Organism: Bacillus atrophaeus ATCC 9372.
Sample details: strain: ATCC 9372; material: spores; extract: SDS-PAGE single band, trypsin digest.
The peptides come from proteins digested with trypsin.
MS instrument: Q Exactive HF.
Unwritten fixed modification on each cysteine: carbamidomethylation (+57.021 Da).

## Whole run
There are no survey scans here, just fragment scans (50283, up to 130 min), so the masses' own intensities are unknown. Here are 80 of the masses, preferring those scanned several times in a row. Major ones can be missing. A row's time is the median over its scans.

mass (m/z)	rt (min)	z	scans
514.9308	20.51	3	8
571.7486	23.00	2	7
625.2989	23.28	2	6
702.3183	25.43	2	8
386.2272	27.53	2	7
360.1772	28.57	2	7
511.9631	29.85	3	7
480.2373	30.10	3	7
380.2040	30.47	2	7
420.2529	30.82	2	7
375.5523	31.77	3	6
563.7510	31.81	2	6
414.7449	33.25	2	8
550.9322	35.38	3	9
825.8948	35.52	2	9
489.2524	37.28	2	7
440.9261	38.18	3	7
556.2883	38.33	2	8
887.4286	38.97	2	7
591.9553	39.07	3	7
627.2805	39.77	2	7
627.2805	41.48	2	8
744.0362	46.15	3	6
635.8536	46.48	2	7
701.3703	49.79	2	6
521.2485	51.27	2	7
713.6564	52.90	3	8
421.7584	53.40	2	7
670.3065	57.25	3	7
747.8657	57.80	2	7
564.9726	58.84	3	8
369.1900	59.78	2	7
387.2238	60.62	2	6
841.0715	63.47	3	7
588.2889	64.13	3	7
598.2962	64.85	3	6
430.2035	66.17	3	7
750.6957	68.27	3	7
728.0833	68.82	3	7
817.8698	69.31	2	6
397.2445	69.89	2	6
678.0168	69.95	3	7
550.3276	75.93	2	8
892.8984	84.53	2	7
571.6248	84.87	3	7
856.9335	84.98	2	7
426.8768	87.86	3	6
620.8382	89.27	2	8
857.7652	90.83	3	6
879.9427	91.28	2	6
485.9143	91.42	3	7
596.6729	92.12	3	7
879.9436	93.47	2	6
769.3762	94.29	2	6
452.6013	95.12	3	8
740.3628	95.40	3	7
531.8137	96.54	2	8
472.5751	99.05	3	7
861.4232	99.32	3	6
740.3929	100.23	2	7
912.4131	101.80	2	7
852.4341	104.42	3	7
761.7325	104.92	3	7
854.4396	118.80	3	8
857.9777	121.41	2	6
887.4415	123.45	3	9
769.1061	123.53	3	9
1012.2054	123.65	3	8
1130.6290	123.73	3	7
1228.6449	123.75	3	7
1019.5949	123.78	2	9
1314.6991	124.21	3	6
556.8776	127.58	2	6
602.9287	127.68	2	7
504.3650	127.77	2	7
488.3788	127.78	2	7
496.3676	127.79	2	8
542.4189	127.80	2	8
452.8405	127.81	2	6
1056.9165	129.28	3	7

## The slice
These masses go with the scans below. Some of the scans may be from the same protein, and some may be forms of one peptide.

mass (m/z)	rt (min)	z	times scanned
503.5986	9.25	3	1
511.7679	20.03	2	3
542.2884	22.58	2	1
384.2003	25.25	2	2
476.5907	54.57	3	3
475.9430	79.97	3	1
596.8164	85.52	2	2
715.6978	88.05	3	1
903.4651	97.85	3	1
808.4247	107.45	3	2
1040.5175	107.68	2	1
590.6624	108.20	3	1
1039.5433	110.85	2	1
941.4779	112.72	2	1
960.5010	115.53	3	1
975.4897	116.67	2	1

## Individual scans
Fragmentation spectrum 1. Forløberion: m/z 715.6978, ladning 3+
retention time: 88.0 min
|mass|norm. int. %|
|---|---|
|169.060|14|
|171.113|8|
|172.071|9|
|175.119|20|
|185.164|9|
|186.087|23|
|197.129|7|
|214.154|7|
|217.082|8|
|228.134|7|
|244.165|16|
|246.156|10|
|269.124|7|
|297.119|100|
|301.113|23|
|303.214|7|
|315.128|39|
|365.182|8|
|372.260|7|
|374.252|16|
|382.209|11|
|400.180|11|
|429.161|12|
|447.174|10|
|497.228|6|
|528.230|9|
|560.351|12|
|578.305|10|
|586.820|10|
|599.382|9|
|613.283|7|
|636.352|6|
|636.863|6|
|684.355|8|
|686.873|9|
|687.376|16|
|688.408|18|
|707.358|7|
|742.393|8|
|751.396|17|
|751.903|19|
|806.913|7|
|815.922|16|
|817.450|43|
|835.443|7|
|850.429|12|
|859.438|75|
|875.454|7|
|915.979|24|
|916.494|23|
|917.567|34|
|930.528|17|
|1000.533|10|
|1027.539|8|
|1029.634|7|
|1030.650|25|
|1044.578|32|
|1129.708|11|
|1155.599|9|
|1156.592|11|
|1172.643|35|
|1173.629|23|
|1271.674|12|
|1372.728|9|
Best match: EGQISEETVQNIEQSVAKR (0.99)
Peak assignments:
mz,ion
175.119,y1
303.214,y2
374.252,y3
560.351,y5
688.408,y6
817.450,y7
930.528,y8
1044.578,y9
1172.643,y10
586.820,y10²⁺
636.352,y11²⁺
1372.728,y12
686.873,y12²⁺
751.396,y13²⁺
815.922,y14²⁺
859.438,y15²⁺
915.979,y16²⁺
315.128,b3
1027.539,y9-NH3
1155.599,y10-NH3
578.305,y10-NH3²⁺
742.393,y13-H2O²⁺
806.913,y14-H2O²⁺
850.429,y15-H2O²⁺
169.060,b2-H2O
297.119,b3-H2O
497.228,b5-H2O
171.113,internal VA
186.087,internal GQ
217.082,internal SE
228.134,internal VQ
447.174,internal SEET
751.903,y13²⁺ M+1
Further peaks fit a co-eluting peptide: NGEVLGFIGGIKPK (2+, m/z 714.91): b2 172.071, y2 244.165, b3 301.113, y3 372.260, b4 400.180, y6 599.382

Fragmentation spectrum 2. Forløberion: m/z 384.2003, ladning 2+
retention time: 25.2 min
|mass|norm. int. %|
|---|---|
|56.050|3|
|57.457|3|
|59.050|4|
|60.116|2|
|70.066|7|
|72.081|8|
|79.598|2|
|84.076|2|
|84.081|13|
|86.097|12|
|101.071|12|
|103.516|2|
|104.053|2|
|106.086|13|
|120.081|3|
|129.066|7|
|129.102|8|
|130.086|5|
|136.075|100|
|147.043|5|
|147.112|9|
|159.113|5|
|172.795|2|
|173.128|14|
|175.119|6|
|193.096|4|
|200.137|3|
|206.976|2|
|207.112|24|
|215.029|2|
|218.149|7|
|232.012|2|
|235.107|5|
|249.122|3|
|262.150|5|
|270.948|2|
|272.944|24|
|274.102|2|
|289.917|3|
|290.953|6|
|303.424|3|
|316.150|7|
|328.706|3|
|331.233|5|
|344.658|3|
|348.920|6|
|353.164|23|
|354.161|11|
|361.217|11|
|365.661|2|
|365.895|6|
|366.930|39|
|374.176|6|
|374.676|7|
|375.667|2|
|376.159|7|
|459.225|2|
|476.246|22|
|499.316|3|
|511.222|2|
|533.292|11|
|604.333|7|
Best match: YASDLAK (0.99)
Peak assignments:
mz,ion
147.112,y1
218.149,y2
331.233,y3
533.292,y5
604.333,y6
235.107,b2
129.102,y1-H2O
130.086,y1-NH3
200.137,y2-H2O
207.112,a2
274.102,internal ASD
316.150,internal SDL
84.081,K-NH3 immonium
86.097,L/I immonium
136.075,Y immonium

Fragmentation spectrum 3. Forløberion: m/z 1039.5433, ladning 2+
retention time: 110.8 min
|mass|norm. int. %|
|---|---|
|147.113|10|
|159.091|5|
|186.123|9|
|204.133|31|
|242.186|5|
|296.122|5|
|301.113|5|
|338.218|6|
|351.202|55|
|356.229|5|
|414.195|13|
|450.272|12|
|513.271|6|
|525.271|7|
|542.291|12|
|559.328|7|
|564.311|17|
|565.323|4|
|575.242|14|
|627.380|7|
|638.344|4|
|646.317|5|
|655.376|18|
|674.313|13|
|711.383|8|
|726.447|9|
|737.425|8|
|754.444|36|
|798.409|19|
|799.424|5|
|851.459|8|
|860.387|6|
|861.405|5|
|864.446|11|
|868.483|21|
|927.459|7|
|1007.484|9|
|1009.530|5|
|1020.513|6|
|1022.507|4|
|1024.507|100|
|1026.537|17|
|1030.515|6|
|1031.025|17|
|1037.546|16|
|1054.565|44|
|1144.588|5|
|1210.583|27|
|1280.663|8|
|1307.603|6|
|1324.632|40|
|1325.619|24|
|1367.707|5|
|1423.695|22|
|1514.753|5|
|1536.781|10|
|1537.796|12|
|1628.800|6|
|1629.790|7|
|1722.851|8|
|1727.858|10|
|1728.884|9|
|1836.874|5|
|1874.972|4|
Best match: KLNGELVNWPESFNVFGK (0.99)
Peak assignments:
mz,ion
147.113,y1
204.133,y2
351.202,y3
450.272,y4
564.311,y5
711.383,y6
798.409,y7
927.459,y8
1024.507,y9
1210.583,y10
1324.632,y11
1423.695,y12
1536.781,y13
1722.851,y15
1836.874,y16
242.186,b2
356.229,b3
542.291,b5
655.376,b6
754.444,b7
868.483,b8
1054.565,b9
1280.663,b11
1367.707,b12
1514.753,b13
1628.800,b14
1727.858,b15
864.446,b15²⁺
186.123,y2-H2O
1007.484,y9-NH3
1307.603,y11-NH3
338.218,b3-H2O
525.271,b5-NH3
638.344,b6-NH3
737.425,b7-NH3
851.459,b8-NH3
1037.546,b9-NH3
627.380,a6
726.447,a7
1030.515,prec-H2O²⁺
1031.025,prec-NH3²⁺
301.113,internal NGE
414.195,internal LNGE
575.242,internal PESFN
674.313,internal PESFNV
159.091,W immonium
1537.796,y13 M+1
1629.790,b14 M+1

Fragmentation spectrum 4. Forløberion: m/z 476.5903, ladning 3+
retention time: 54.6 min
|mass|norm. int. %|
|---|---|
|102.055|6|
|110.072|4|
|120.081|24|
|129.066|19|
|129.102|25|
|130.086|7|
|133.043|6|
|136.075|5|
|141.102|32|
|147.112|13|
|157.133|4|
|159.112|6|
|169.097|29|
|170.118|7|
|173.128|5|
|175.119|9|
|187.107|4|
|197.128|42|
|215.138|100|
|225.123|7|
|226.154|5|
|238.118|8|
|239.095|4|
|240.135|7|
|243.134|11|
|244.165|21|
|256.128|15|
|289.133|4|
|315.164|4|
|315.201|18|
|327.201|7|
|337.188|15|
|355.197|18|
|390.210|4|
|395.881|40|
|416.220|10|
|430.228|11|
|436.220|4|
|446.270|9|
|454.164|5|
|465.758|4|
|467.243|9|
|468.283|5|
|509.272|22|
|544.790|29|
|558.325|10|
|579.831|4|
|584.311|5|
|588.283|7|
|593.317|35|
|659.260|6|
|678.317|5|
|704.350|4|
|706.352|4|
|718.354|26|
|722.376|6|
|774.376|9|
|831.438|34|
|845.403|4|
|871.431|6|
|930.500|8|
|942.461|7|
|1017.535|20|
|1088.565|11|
Best match: EIPASVICKDAPK (0.99)
Peak assignments:
mz,ion
147.112,y1
244.165,y2
315.201,y3
430.228,y4
558.325,y5
718.354,y6
831.438,y7
416.220,y7²⁺
930.500,y8
465.758,y8²⁺
1017.535,y9
509.272,y9²⁺
1088.565,y10
544.790,y10²⁺
593.317,y11²⁺
395.881,y11³⁺
243.134,b2
129.102,y1-H2O
130.086,y1-NH3
226.154,y2-H2O
584.311,y11-H2O²⁺
225.123,b2-H2O
102.055,a1
215.138,a2
141.102,internal PA-CO
159.112,internal SV-CO
169.097,internal PA
187.107,internal SV
238.118,internal PAS-H2O
256.128,internal PAS
289.133,internal CK
315.164,internal KDA
355.197,internal PASV
468.283,internal PASVI
133.043,C(cam) immonium

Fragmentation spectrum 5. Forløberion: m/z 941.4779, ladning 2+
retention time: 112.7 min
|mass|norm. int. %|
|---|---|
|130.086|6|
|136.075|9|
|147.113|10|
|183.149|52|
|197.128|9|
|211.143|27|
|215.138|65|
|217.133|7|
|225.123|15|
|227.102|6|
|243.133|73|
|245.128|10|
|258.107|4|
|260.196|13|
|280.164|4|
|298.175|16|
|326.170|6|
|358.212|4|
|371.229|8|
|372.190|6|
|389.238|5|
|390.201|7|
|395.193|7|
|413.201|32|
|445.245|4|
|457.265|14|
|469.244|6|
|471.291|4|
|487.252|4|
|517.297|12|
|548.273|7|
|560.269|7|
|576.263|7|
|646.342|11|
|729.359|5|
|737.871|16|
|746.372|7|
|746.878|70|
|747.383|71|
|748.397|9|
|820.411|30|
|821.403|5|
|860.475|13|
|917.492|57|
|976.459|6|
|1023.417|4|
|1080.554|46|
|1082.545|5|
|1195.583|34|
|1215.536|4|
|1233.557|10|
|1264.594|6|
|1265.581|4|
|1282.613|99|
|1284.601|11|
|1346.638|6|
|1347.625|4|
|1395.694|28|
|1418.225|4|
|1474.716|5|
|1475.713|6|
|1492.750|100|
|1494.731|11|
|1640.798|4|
Best match: ELFPLSDYGLTEQEIK (0.99)
Peak assignments:
mz,ion
147.113,y1
260.196,y2
389.238,y3
517.297,y4
646.342,y5
747.383,y6
860.475,y7
917.492,y8
1080.554,y9
1195.583,y10
1282.613,y11
1395.694,y12
1492.750,y13
746.878,y13²⁺
820.411,y14²⁺
243.133,b2
390.201,b3
487.252,b4
130.086,y1-NH3
371.229,y3-H2O
1264.594,y11-H2O
1265.581,y11-NH3
737.871,y13-H2O²⁺
225.123,b2-H2O
372.190,b3-H2O
469.244,b4-H2O
1475.713,b13-H2O
215.138,a2
183.149,internal PL-CO
211.143,internal PL
217.133,internal FP-CO
245.128,internal FP
258.107,internal EQ
280.164,internal PLS-H2O
298.175,internal PLS
358.212,internal LFP
413.201,internal PLSD
445.245,internal FPLS
576.263,internal PLSDY
136.075,Y immonium

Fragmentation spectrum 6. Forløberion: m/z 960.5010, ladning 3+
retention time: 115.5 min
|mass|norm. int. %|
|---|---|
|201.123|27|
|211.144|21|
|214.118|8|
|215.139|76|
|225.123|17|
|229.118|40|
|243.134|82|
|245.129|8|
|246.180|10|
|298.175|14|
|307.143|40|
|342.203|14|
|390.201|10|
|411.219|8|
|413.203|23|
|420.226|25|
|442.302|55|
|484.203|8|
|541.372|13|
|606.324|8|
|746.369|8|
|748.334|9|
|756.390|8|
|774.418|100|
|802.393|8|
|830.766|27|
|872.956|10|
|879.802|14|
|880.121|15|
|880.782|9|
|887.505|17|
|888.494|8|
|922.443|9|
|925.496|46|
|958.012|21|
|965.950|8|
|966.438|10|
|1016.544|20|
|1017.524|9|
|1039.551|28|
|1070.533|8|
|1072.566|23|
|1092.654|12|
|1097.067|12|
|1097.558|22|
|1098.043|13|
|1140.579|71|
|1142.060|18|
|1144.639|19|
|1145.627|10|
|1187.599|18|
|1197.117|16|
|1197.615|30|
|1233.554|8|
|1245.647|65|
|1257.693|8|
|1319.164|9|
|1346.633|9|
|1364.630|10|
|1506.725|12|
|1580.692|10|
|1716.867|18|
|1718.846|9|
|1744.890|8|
Compared with scan 5, this peptide measures about 997.54 Da heavier. The peaks in common include scan 5's b2 and b3. Moved by the same mass, divided by the ion's charge: that scan's y1 to 1144.639 (y10 here), y6 to 1744.890 (y15 here), y13²⁺ to 1245.647 (y22²⁺ here), y14²⁺ to 1319.164 (y23²⁺ here).
Best match: ELFPLSDYGLTEQEIKEIPASVICK (0.99)
Peak assignments:
mz,ion
307.143,y2
420.226,y3
606.324,y5
774.418,y7
887.505,y8
1016.544,y9
1144.639,y10
1744.890,y15
872.956,y15²⁺
958.012,y17²⁺
1039.551,y18²⁺
1097.067,y19²⁺
1140.579,y20²⁺
1197.117,y21²⁺
1245.647,y22²⁺
830.766,y22³⁺
1319.164,y23²⁺
243.134,b2
390.201,b3
802.393,b7
225.123,b2-H2O
1718.846,b15-NH3
215.139,a2
201.123,internal LS
211.144,internal PL
245.129,internal FP
298.175,internal PLS
413.203,internal PLSD
1197.615,y21²⁺ M+1

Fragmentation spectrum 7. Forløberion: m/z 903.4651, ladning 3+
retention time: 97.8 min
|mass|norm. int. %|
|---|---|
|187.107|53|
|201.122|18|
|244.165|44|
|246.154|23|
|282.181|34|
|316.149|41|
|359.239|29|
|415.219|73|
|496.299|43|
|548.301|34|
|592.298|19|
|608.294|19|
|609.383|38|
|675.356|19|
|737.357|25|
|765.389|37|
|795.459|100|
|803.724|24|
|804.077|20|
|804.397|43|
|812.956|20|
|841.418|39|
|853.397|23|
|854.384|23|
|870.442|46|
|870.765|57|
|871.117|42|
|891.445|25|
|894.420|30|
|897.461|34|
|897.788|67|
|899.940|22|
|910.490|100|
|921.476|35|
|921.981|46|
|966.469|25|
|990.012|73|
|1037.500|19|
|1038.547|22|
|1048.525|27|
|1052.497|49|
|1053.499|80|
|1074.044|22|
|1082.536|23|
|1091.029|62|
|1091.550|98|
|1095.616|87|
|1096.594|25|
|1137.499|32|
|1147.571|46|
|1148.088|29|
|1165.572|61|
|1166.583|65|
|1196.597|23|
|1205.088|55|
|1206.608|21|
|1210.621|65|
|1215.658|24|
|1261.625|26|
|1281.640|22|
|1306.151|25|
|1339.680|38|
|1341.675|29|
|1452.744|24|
Best match: VSIDISDHFNKLEDGKDWLHIAR (0.99)
Peak assignments:
mz,ion
246.154,y2
359.239,y3
496.299,y4
609.383,y5
795.459,y6
910.490,y7
1095.616,y9
548.301,y9²⁺
1210.621,y10
1339.680,y11
1452.744,y12
921.476,y15²⁺
990.012,y16²⁺
1091.029,y18²⁺
1147.571,y19²⁺
1205.088,y20²⁺
1261.625,y21²⁺
870.442,y22³⁺
187.107,b2
415.219,b4
899.940,b16²⁺
1082.536,y18-NH3²⁺
1196.597,y20-NH3²⁺
282.181,b3-H2O
891.445,b16-NH3²⁺
1166.583,b20-H2O²⁺
897.461,prec-H2O³⁺
897.788,prec-NH3³⁺
201.122,internal SI
316.149,internal SID
921.981,y15²⁺ M+1

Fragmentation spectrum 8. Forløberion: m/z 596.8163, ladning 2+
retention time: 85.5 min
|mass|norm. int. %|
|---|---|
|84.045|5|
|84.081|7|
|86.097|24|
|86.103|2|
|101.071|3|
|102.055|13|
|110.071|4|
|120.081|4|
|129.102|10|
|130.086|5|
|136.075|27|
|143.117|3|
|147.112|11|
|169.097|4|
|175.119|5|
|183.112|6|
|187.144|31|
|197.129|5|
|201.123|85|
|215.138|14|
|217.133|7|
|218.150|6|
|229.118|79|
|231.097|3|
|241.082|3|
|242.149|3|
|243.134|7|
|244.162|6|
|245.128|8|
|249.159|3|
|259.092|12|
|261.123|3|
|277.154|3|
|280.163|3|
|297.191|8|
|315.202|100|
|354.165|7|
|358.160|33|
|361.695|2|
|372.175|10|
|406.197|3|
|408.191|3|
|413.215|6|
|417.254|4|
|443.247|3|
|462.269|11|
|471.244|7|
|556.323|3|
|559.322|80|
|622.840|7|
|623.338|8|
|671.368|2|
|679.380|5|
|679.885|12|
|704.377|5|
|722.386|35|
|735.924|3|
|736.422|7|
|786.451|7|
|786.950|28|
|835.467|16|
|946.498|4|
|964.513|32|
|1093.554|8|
Best match: VEELYPFPAK (0.99)
Peak assignments:
mz,ion
147.112,y1
218.150,y2
315.202,y3
462.269,y4
559.322,y5
280.163,y5²⁺
722.386,y6
361.695,y6²⁺
835.467,y7
964.513,y8
1093.554,y9
229.118,b2
358.160,b3
471.244,b4
129.102,y1-H2O
130.086,y1-NH3
297.191,y3-H2O
946.498,y8-H2O
201.123,a2
443.247,a4
169.097,internal PA
215.138,internal EL-CO
217.133,internal PF-CO
231.097,internal EE-CO
241.082,internal EE-H2O
243.134,internal EL
245.128,internal PF
249.159,internal LY-CO
259.092,internal EE
261.123,internal YP
277.154,internal LY
354.165,internal EEL-H2O
372.175,internal EEL
406.197,internal ELY
408.191,internal YPF
413.215,internal PFPA
84.045,E-H2O immonium
84.081,K-NH3 immonium
86.097,L/I immonium
102.055,E immonium
120.081,F immonium
136.075,Y immonium

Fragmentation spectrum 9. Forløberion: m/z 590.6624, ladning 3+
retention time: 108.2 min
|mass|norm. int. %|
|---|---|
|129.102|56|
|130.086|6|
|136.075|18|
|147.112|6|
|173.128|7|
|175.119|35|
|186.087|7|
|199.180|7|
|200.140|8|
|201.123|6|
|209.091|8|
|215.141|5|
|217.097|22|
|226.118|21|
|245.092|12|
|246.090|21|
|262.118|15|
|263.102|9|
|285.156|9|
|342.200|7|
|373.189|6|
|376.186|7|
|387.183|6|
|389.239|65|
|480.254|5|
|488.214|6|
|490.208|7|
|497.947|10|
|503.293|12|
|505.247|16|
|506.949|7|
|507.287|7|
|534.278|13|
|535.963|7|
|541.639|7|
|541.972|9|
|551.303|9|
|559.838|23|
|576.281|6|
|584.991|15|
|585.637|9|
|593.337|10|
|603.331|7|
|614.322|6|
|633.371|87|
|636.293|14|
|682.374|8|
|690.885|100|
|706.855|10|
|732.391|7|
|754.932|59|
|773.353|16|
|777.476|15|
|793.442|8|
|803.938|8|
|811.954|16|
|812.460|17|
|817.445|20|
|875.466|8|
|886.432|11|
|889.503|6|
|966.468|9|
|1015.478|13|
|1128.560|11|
Best match: FNKDFLIDLIGYRR (0.99)
Peak assignments:
mz,ion
175.119,y1
551.303,y4
777.476,y6
389.239,y6²⁺
503.293,y8²⁺
559.838,y9²⁺
633.371,y10²⁺
690.885,y11²⁺
754.932,y12²⁺
811.954,y13²⁺
541.639,y13³⁺
262.118,b2
534.278,y4-NH3
875.466,y7-NH3
682.374,y11-NH3²⁺
245.092,b2-NH3
373.189,b3-NH3
488.214,b4-NH3
584.991,prec-NH3³⁺
263.102,internal DF
342.200,internal LID
376.186,internal DFL
136.075,Y immonium
541.972,y13³⁺ M+1
812.460,y13²⁺ M+1
Further peaks fit a co-eluting peptide: MNIGQVLELHMGMAAR (3+, m/z 590.96): b2 246.090, y6 636.293, y7 773.353, y8 886.432, y9 1015.478, y10 1128.560

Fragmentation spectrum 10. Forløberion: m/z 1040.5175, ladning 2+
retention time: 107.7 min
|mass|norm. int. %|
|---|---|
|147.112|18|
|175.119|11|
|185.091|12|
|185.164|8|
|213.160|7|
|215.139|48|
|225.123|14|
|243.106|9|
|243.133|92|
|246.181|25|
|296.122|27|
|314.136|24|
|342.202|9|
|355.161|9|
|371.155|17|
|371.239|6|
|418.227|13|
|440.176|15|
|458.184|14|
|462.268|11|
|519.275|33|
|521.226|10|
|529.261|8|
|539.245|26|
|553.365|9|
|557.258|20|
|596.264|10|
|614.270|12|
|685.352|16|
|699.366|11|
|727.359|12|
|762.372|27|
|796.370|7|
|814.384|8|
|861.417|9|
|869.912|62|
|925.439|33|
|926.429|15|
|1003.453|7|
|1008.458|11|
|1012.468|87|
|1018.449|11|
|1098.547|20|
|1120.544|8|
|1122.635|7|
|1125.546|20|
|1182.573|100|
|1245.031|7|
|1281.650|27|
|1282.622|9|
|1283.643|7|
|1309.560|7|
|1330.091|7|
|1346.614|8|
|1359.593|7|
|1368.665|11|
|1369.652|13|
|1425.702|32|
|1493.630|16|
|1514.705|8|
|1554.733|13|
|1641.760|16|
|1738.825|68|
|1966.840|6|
Best match: ELVPSEGSVGISYGWTGDVK (0.99)
Peak assignments:
mz,ion
147.112,y1
246.181,y2
418.227,y4
519.275,y5
762.372,y7
925.439,y8
1012.468,y9
1125.546,y10
1182.573,y11
1281.650,y12
1368.665,y13
1425.702,y14
1554.733,y15
1641.760,y16
1738.825,y17
869.912,y17²⁺
243.133,b2
342.202,b3
225.123,b2-H2O
215.139,a2
185.091,internal PS
185.164,internal LV-CO
213.160,internal LV
296.122,internal PSE-H2O
314.136,internal PSE
371.155,internal PSEG
458.184,internal PSEGS

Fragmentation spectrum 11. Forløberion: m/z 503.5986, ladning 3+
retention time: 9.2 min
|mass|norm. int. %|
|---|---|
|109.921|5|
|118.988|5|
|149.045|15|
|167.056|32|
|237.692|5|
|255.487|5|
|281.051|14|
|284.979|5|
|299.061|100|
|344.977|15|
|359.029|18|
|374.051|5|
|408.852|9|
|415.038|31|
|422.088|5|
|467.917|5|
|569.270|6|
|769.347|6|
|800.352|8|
Best match: RSSPAEGDPTVHKK (0.60)
Peak assignments:
mz,ion
800.352,b8

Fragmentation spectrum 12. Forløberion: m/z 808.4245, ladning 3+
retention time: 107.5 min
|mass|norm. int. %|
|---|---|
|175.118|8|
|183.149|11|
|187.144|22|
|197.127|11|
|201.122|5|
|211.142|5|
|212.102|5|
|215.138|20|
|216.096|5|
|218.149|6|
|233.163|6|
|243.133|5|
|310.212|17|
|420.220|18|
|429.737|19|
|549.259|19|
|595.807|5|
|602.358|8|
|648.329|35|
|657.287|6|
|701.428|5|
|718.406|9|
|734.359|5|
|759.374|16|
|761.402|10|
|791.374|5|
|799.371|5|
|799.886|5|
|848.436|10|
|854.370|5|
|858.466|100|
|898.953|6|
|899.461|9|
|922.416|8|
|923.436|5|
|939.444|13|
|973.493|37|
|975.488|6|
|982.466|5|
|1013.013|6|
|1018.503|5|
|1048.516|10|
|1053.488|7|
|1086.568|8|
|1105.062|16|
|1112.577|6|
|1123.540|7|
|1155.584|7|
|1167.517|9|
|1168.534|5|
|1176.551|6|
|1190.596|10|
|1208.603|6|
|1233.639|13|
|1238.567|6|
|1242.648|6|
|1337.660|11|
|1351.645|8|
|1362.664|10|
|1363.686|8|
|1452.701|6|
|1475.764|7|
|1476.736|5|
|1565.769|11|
Best match: ITLANNPSHLEFIDPIVEGSTR (0.99)
Peak assignments:
mz,ion
175.118,y1
420.220,y4
549.259,y5
648.329,y6
761.402,y7
858.466,y8
429.737,y8²⁺
973.493,y9
1086.568,y10
1233.639,y11
1362.664,y12
1475.764,y13
898.953,y16²⁺
1013.013,y18²⁺
1048.516,y19²⁺
1105.062,y20²⁺
1155.584,y21²⁺
215.138,b2
1190.596,b11
595.807,b11²⁺
1337.660,b12
1565.769,b14
197.127,b2-H2O
310.212,b3-H2O
187.144,a2
183.149,internal PI-CO
211.142,internal PI
212.102,internal NP
243.133,internal LE
899.461,y16²⁺ M+1

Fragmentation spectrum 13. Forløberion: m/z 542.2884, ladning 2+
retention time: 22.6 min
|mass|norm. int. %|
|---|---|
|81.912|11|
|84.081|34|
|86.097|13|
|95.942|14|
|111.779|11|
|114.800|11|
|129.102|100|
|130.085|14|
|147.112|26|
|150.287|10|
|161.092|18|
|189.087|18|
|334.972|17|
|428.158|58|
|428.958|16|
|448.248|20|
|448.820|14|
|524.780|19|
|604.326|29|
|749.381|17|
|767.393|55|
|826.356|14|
Best match: STKYASDLAK (0.90)
Peak assignments:
mz,ion
147.112,y1
604.326,y6
767.393,y7
448.248,y8²⁺
189.087,b2
129.102,y1-H2O
130.085,y1-NH3
749.381,y7-H2O
161.092,a2
84.081,K-NH3 immonium
86.097,L/I immonium

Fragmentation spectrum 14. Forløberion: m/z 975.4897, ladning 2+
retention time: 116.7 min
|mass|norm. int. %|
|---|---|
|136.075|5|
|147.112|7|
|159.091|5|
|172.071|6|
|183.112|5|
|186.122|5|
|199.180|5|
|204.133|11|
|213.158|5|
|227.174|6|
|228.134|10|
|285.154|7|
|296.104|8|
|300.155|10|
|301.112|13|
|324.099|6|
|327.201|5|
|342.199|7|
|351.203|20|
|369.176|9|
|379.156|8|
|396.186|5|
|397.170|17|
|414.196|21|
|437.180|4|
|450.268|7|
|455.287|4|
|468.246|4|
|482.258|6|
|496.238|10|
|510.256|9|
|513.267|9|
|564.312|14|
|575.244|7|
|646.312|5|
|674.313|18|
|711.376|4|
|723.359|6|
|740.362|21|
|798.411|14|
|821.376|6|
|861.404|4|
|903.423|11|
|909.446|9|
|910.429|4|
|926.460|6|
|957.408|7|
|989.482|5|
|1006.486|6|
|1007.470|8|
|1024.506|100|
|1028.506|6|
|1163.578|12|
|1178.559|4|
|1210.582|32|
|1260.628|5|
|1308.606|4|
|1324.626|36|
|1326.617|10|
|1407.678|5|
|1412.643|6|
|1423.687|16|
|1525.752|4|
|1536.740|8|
Against scan 3, the neutral mass is about 128.11 Da lighter. Recurring here: scan 3's y4, y5, y6, y7, y9, y10, y11 and y12.
Best match: LNGELVNWPESFNVFGK (0.99)
Peak assignments:
mz,ion
147.112,y1
204.133,y2
351.203,y3
450.268,y4
564.312,y5
711.376,y6
798.411,y7
1024.506,y9
1210.582,y10
1324.626,y11
1423.687,y12
228.134,b2
285.154,b3
414.196,b4
186.122,y2-H2O
910.429,y8-NH3
1007.470,y9-NH3
396.186,b4-H2O
397.170,b4-NH3
510.256,b5-NH3
723.359,b7-NH3
909.446,b8-NH3
1006.486,b9-NH3
172.071,internal NG
213.158,internal LV
300.155,internal GEL
301.112,internal NGE
327.201,internal LVN
342.199,internal ELV
575.244,internal PESFN
674.313,internal PESFNV
159.091,W immonium

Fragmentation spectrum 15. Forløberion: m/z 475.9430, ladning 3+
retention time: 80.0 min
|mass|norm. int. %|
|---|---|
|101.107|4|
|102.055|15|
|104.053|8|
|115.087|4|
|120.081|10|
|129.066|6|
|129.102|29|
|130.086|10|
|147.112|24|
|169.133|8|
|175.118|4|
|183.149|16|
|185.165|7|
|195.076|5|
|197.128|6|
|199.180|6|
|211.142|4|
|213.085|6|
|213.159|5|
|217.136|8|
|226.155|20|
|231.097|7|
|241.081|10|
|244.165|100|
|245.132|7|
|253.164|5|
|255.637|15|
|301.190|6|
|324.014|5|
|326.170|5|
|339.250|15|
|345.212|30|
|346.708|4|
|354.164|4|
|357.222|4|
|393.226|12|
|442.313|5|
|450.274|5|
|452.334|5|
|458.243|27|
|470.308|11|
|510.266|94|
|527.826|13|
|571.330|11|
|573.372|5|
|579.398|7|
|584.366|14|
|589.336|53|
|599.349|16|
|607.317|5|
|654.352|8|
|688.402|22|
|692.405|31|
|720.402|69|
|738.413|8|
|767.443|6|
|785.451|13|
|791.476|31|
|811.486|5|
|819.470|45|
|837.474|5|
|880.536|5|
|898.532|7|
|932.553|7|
Best match: EEIRPLVIMTPK (0.99)
Peak assignments:
mz,ion
147.112,y1
244.165,y2
345.212,y3
589.336,y5
688.402,y6
898.532,y8
527.826,y9²⁺
584.366,y10²⁺
738.413,b6
837.474,b7
129.102,y1-H2O
130.086,y1-NH3
226.155,y2-H2O
458.243,y4-H2O
571.330,y5-H2O
880.536,y8-H2O
241.081,b2-H2O
354.164,b3-H2O
510.266,b4-H2O
255.637,b4-H2O²⁺
607.317,b5-H2O
720.402,b6-H2O
819.470,b7-H2O
932.553,b8-H2O
102.055,a1
231.097,a2
183.149,internal PL-CO
185.165,internal LV-CO
211.142,internal PL
213.159,internal LV
217.136,internal IM-CO
245.132,internal IM
101.107,K immonium
104.053,M immonium

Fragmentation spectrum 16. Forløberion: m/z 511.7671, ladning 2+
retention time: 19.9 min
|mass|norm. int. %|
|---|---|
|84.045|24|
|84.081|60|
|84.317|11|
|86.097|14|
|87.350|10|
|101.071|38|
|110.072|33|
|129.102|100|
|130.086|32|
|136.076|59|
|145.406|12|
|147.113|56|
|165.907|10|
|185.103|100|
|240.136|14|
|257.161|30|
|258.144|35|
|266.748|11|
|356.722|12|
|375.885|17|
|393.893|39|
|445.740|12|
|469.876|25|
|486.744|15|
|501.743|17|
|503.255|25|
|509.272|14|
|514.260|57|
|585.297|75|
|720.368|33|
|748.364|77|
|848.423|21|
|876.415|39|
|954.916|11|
Best match: RIEDAYQK (0.99)
Peak assignments:
mz,ion
147.113,y1
509.272,y4
514.260,b4
585.297,b5
748.364,b6
876.415,b7
129.102,y1-H2O
130.086,y1-NH3
257.161,y2-H2O
258.144,y2-NH3
848.423,y7-H2O
720.368,a6
503.255,prec-NH3²⁺
84.045,E-H2O immonium
84.081,K-NH3 immonium
86.097,L/I immonium
101.071,Q immonium
136.076,Y immonium

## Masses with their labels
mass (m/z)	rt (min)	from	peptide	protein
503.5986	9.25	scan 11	RSSPAEGDPTVHKK (uncertain)	sucA, if the peptide is right
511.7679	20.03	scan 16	RIEDAYQK	sucA
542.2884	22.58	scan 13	STKYASDLAK	sucA
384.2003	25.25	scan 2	YASDLAK	sucA
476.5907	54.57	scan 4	EIPASVICKDAPK	sucA
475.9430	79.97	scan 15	EEIRPLVIMTPK	sucA
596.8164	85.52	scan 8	VEELYPFPAK	sucA
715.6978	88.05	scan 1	EGQISEETVQNIEQSVAKR	sucA
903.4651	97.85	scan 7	VSIDISDHFNKLEDGKDWLHIAR	sucA
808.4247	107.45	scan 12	ITLANNPSHLEFIDPIVEGSTR	sucA
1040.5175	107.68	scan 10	ELVPSEGSVGISYGWTGDVK	sucA
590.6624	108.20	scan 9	FNKDFLIDLIGYRR	sucA
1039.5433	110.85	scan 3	KLNGELVNWPESFNVFGK	sucA
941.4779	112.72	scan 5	ELFPLSDYGLTEQEIK	sucA
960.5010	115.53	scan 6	ELFPLSDYGLTEQEIKEIPASVICK	sucA
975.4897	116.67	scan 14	LNGELVNWPESFNVFGK	sucA

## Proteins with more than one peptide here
- Scans 1, 2, 3, 4, 5, 6, 7, 8, 9, 10, 12, 13, 14, 15 and 16: 15 peptides of 2-oxoglutarate dehydrogenase E1 component (sucA, A0ABM5LXN8). These scans cover residues 106-134, 277-296, 315-336, 409-418, 449-462, 499-524, 560-577, 775-786 and 832-864 of its 944 residues. Scan 11 may belong here too.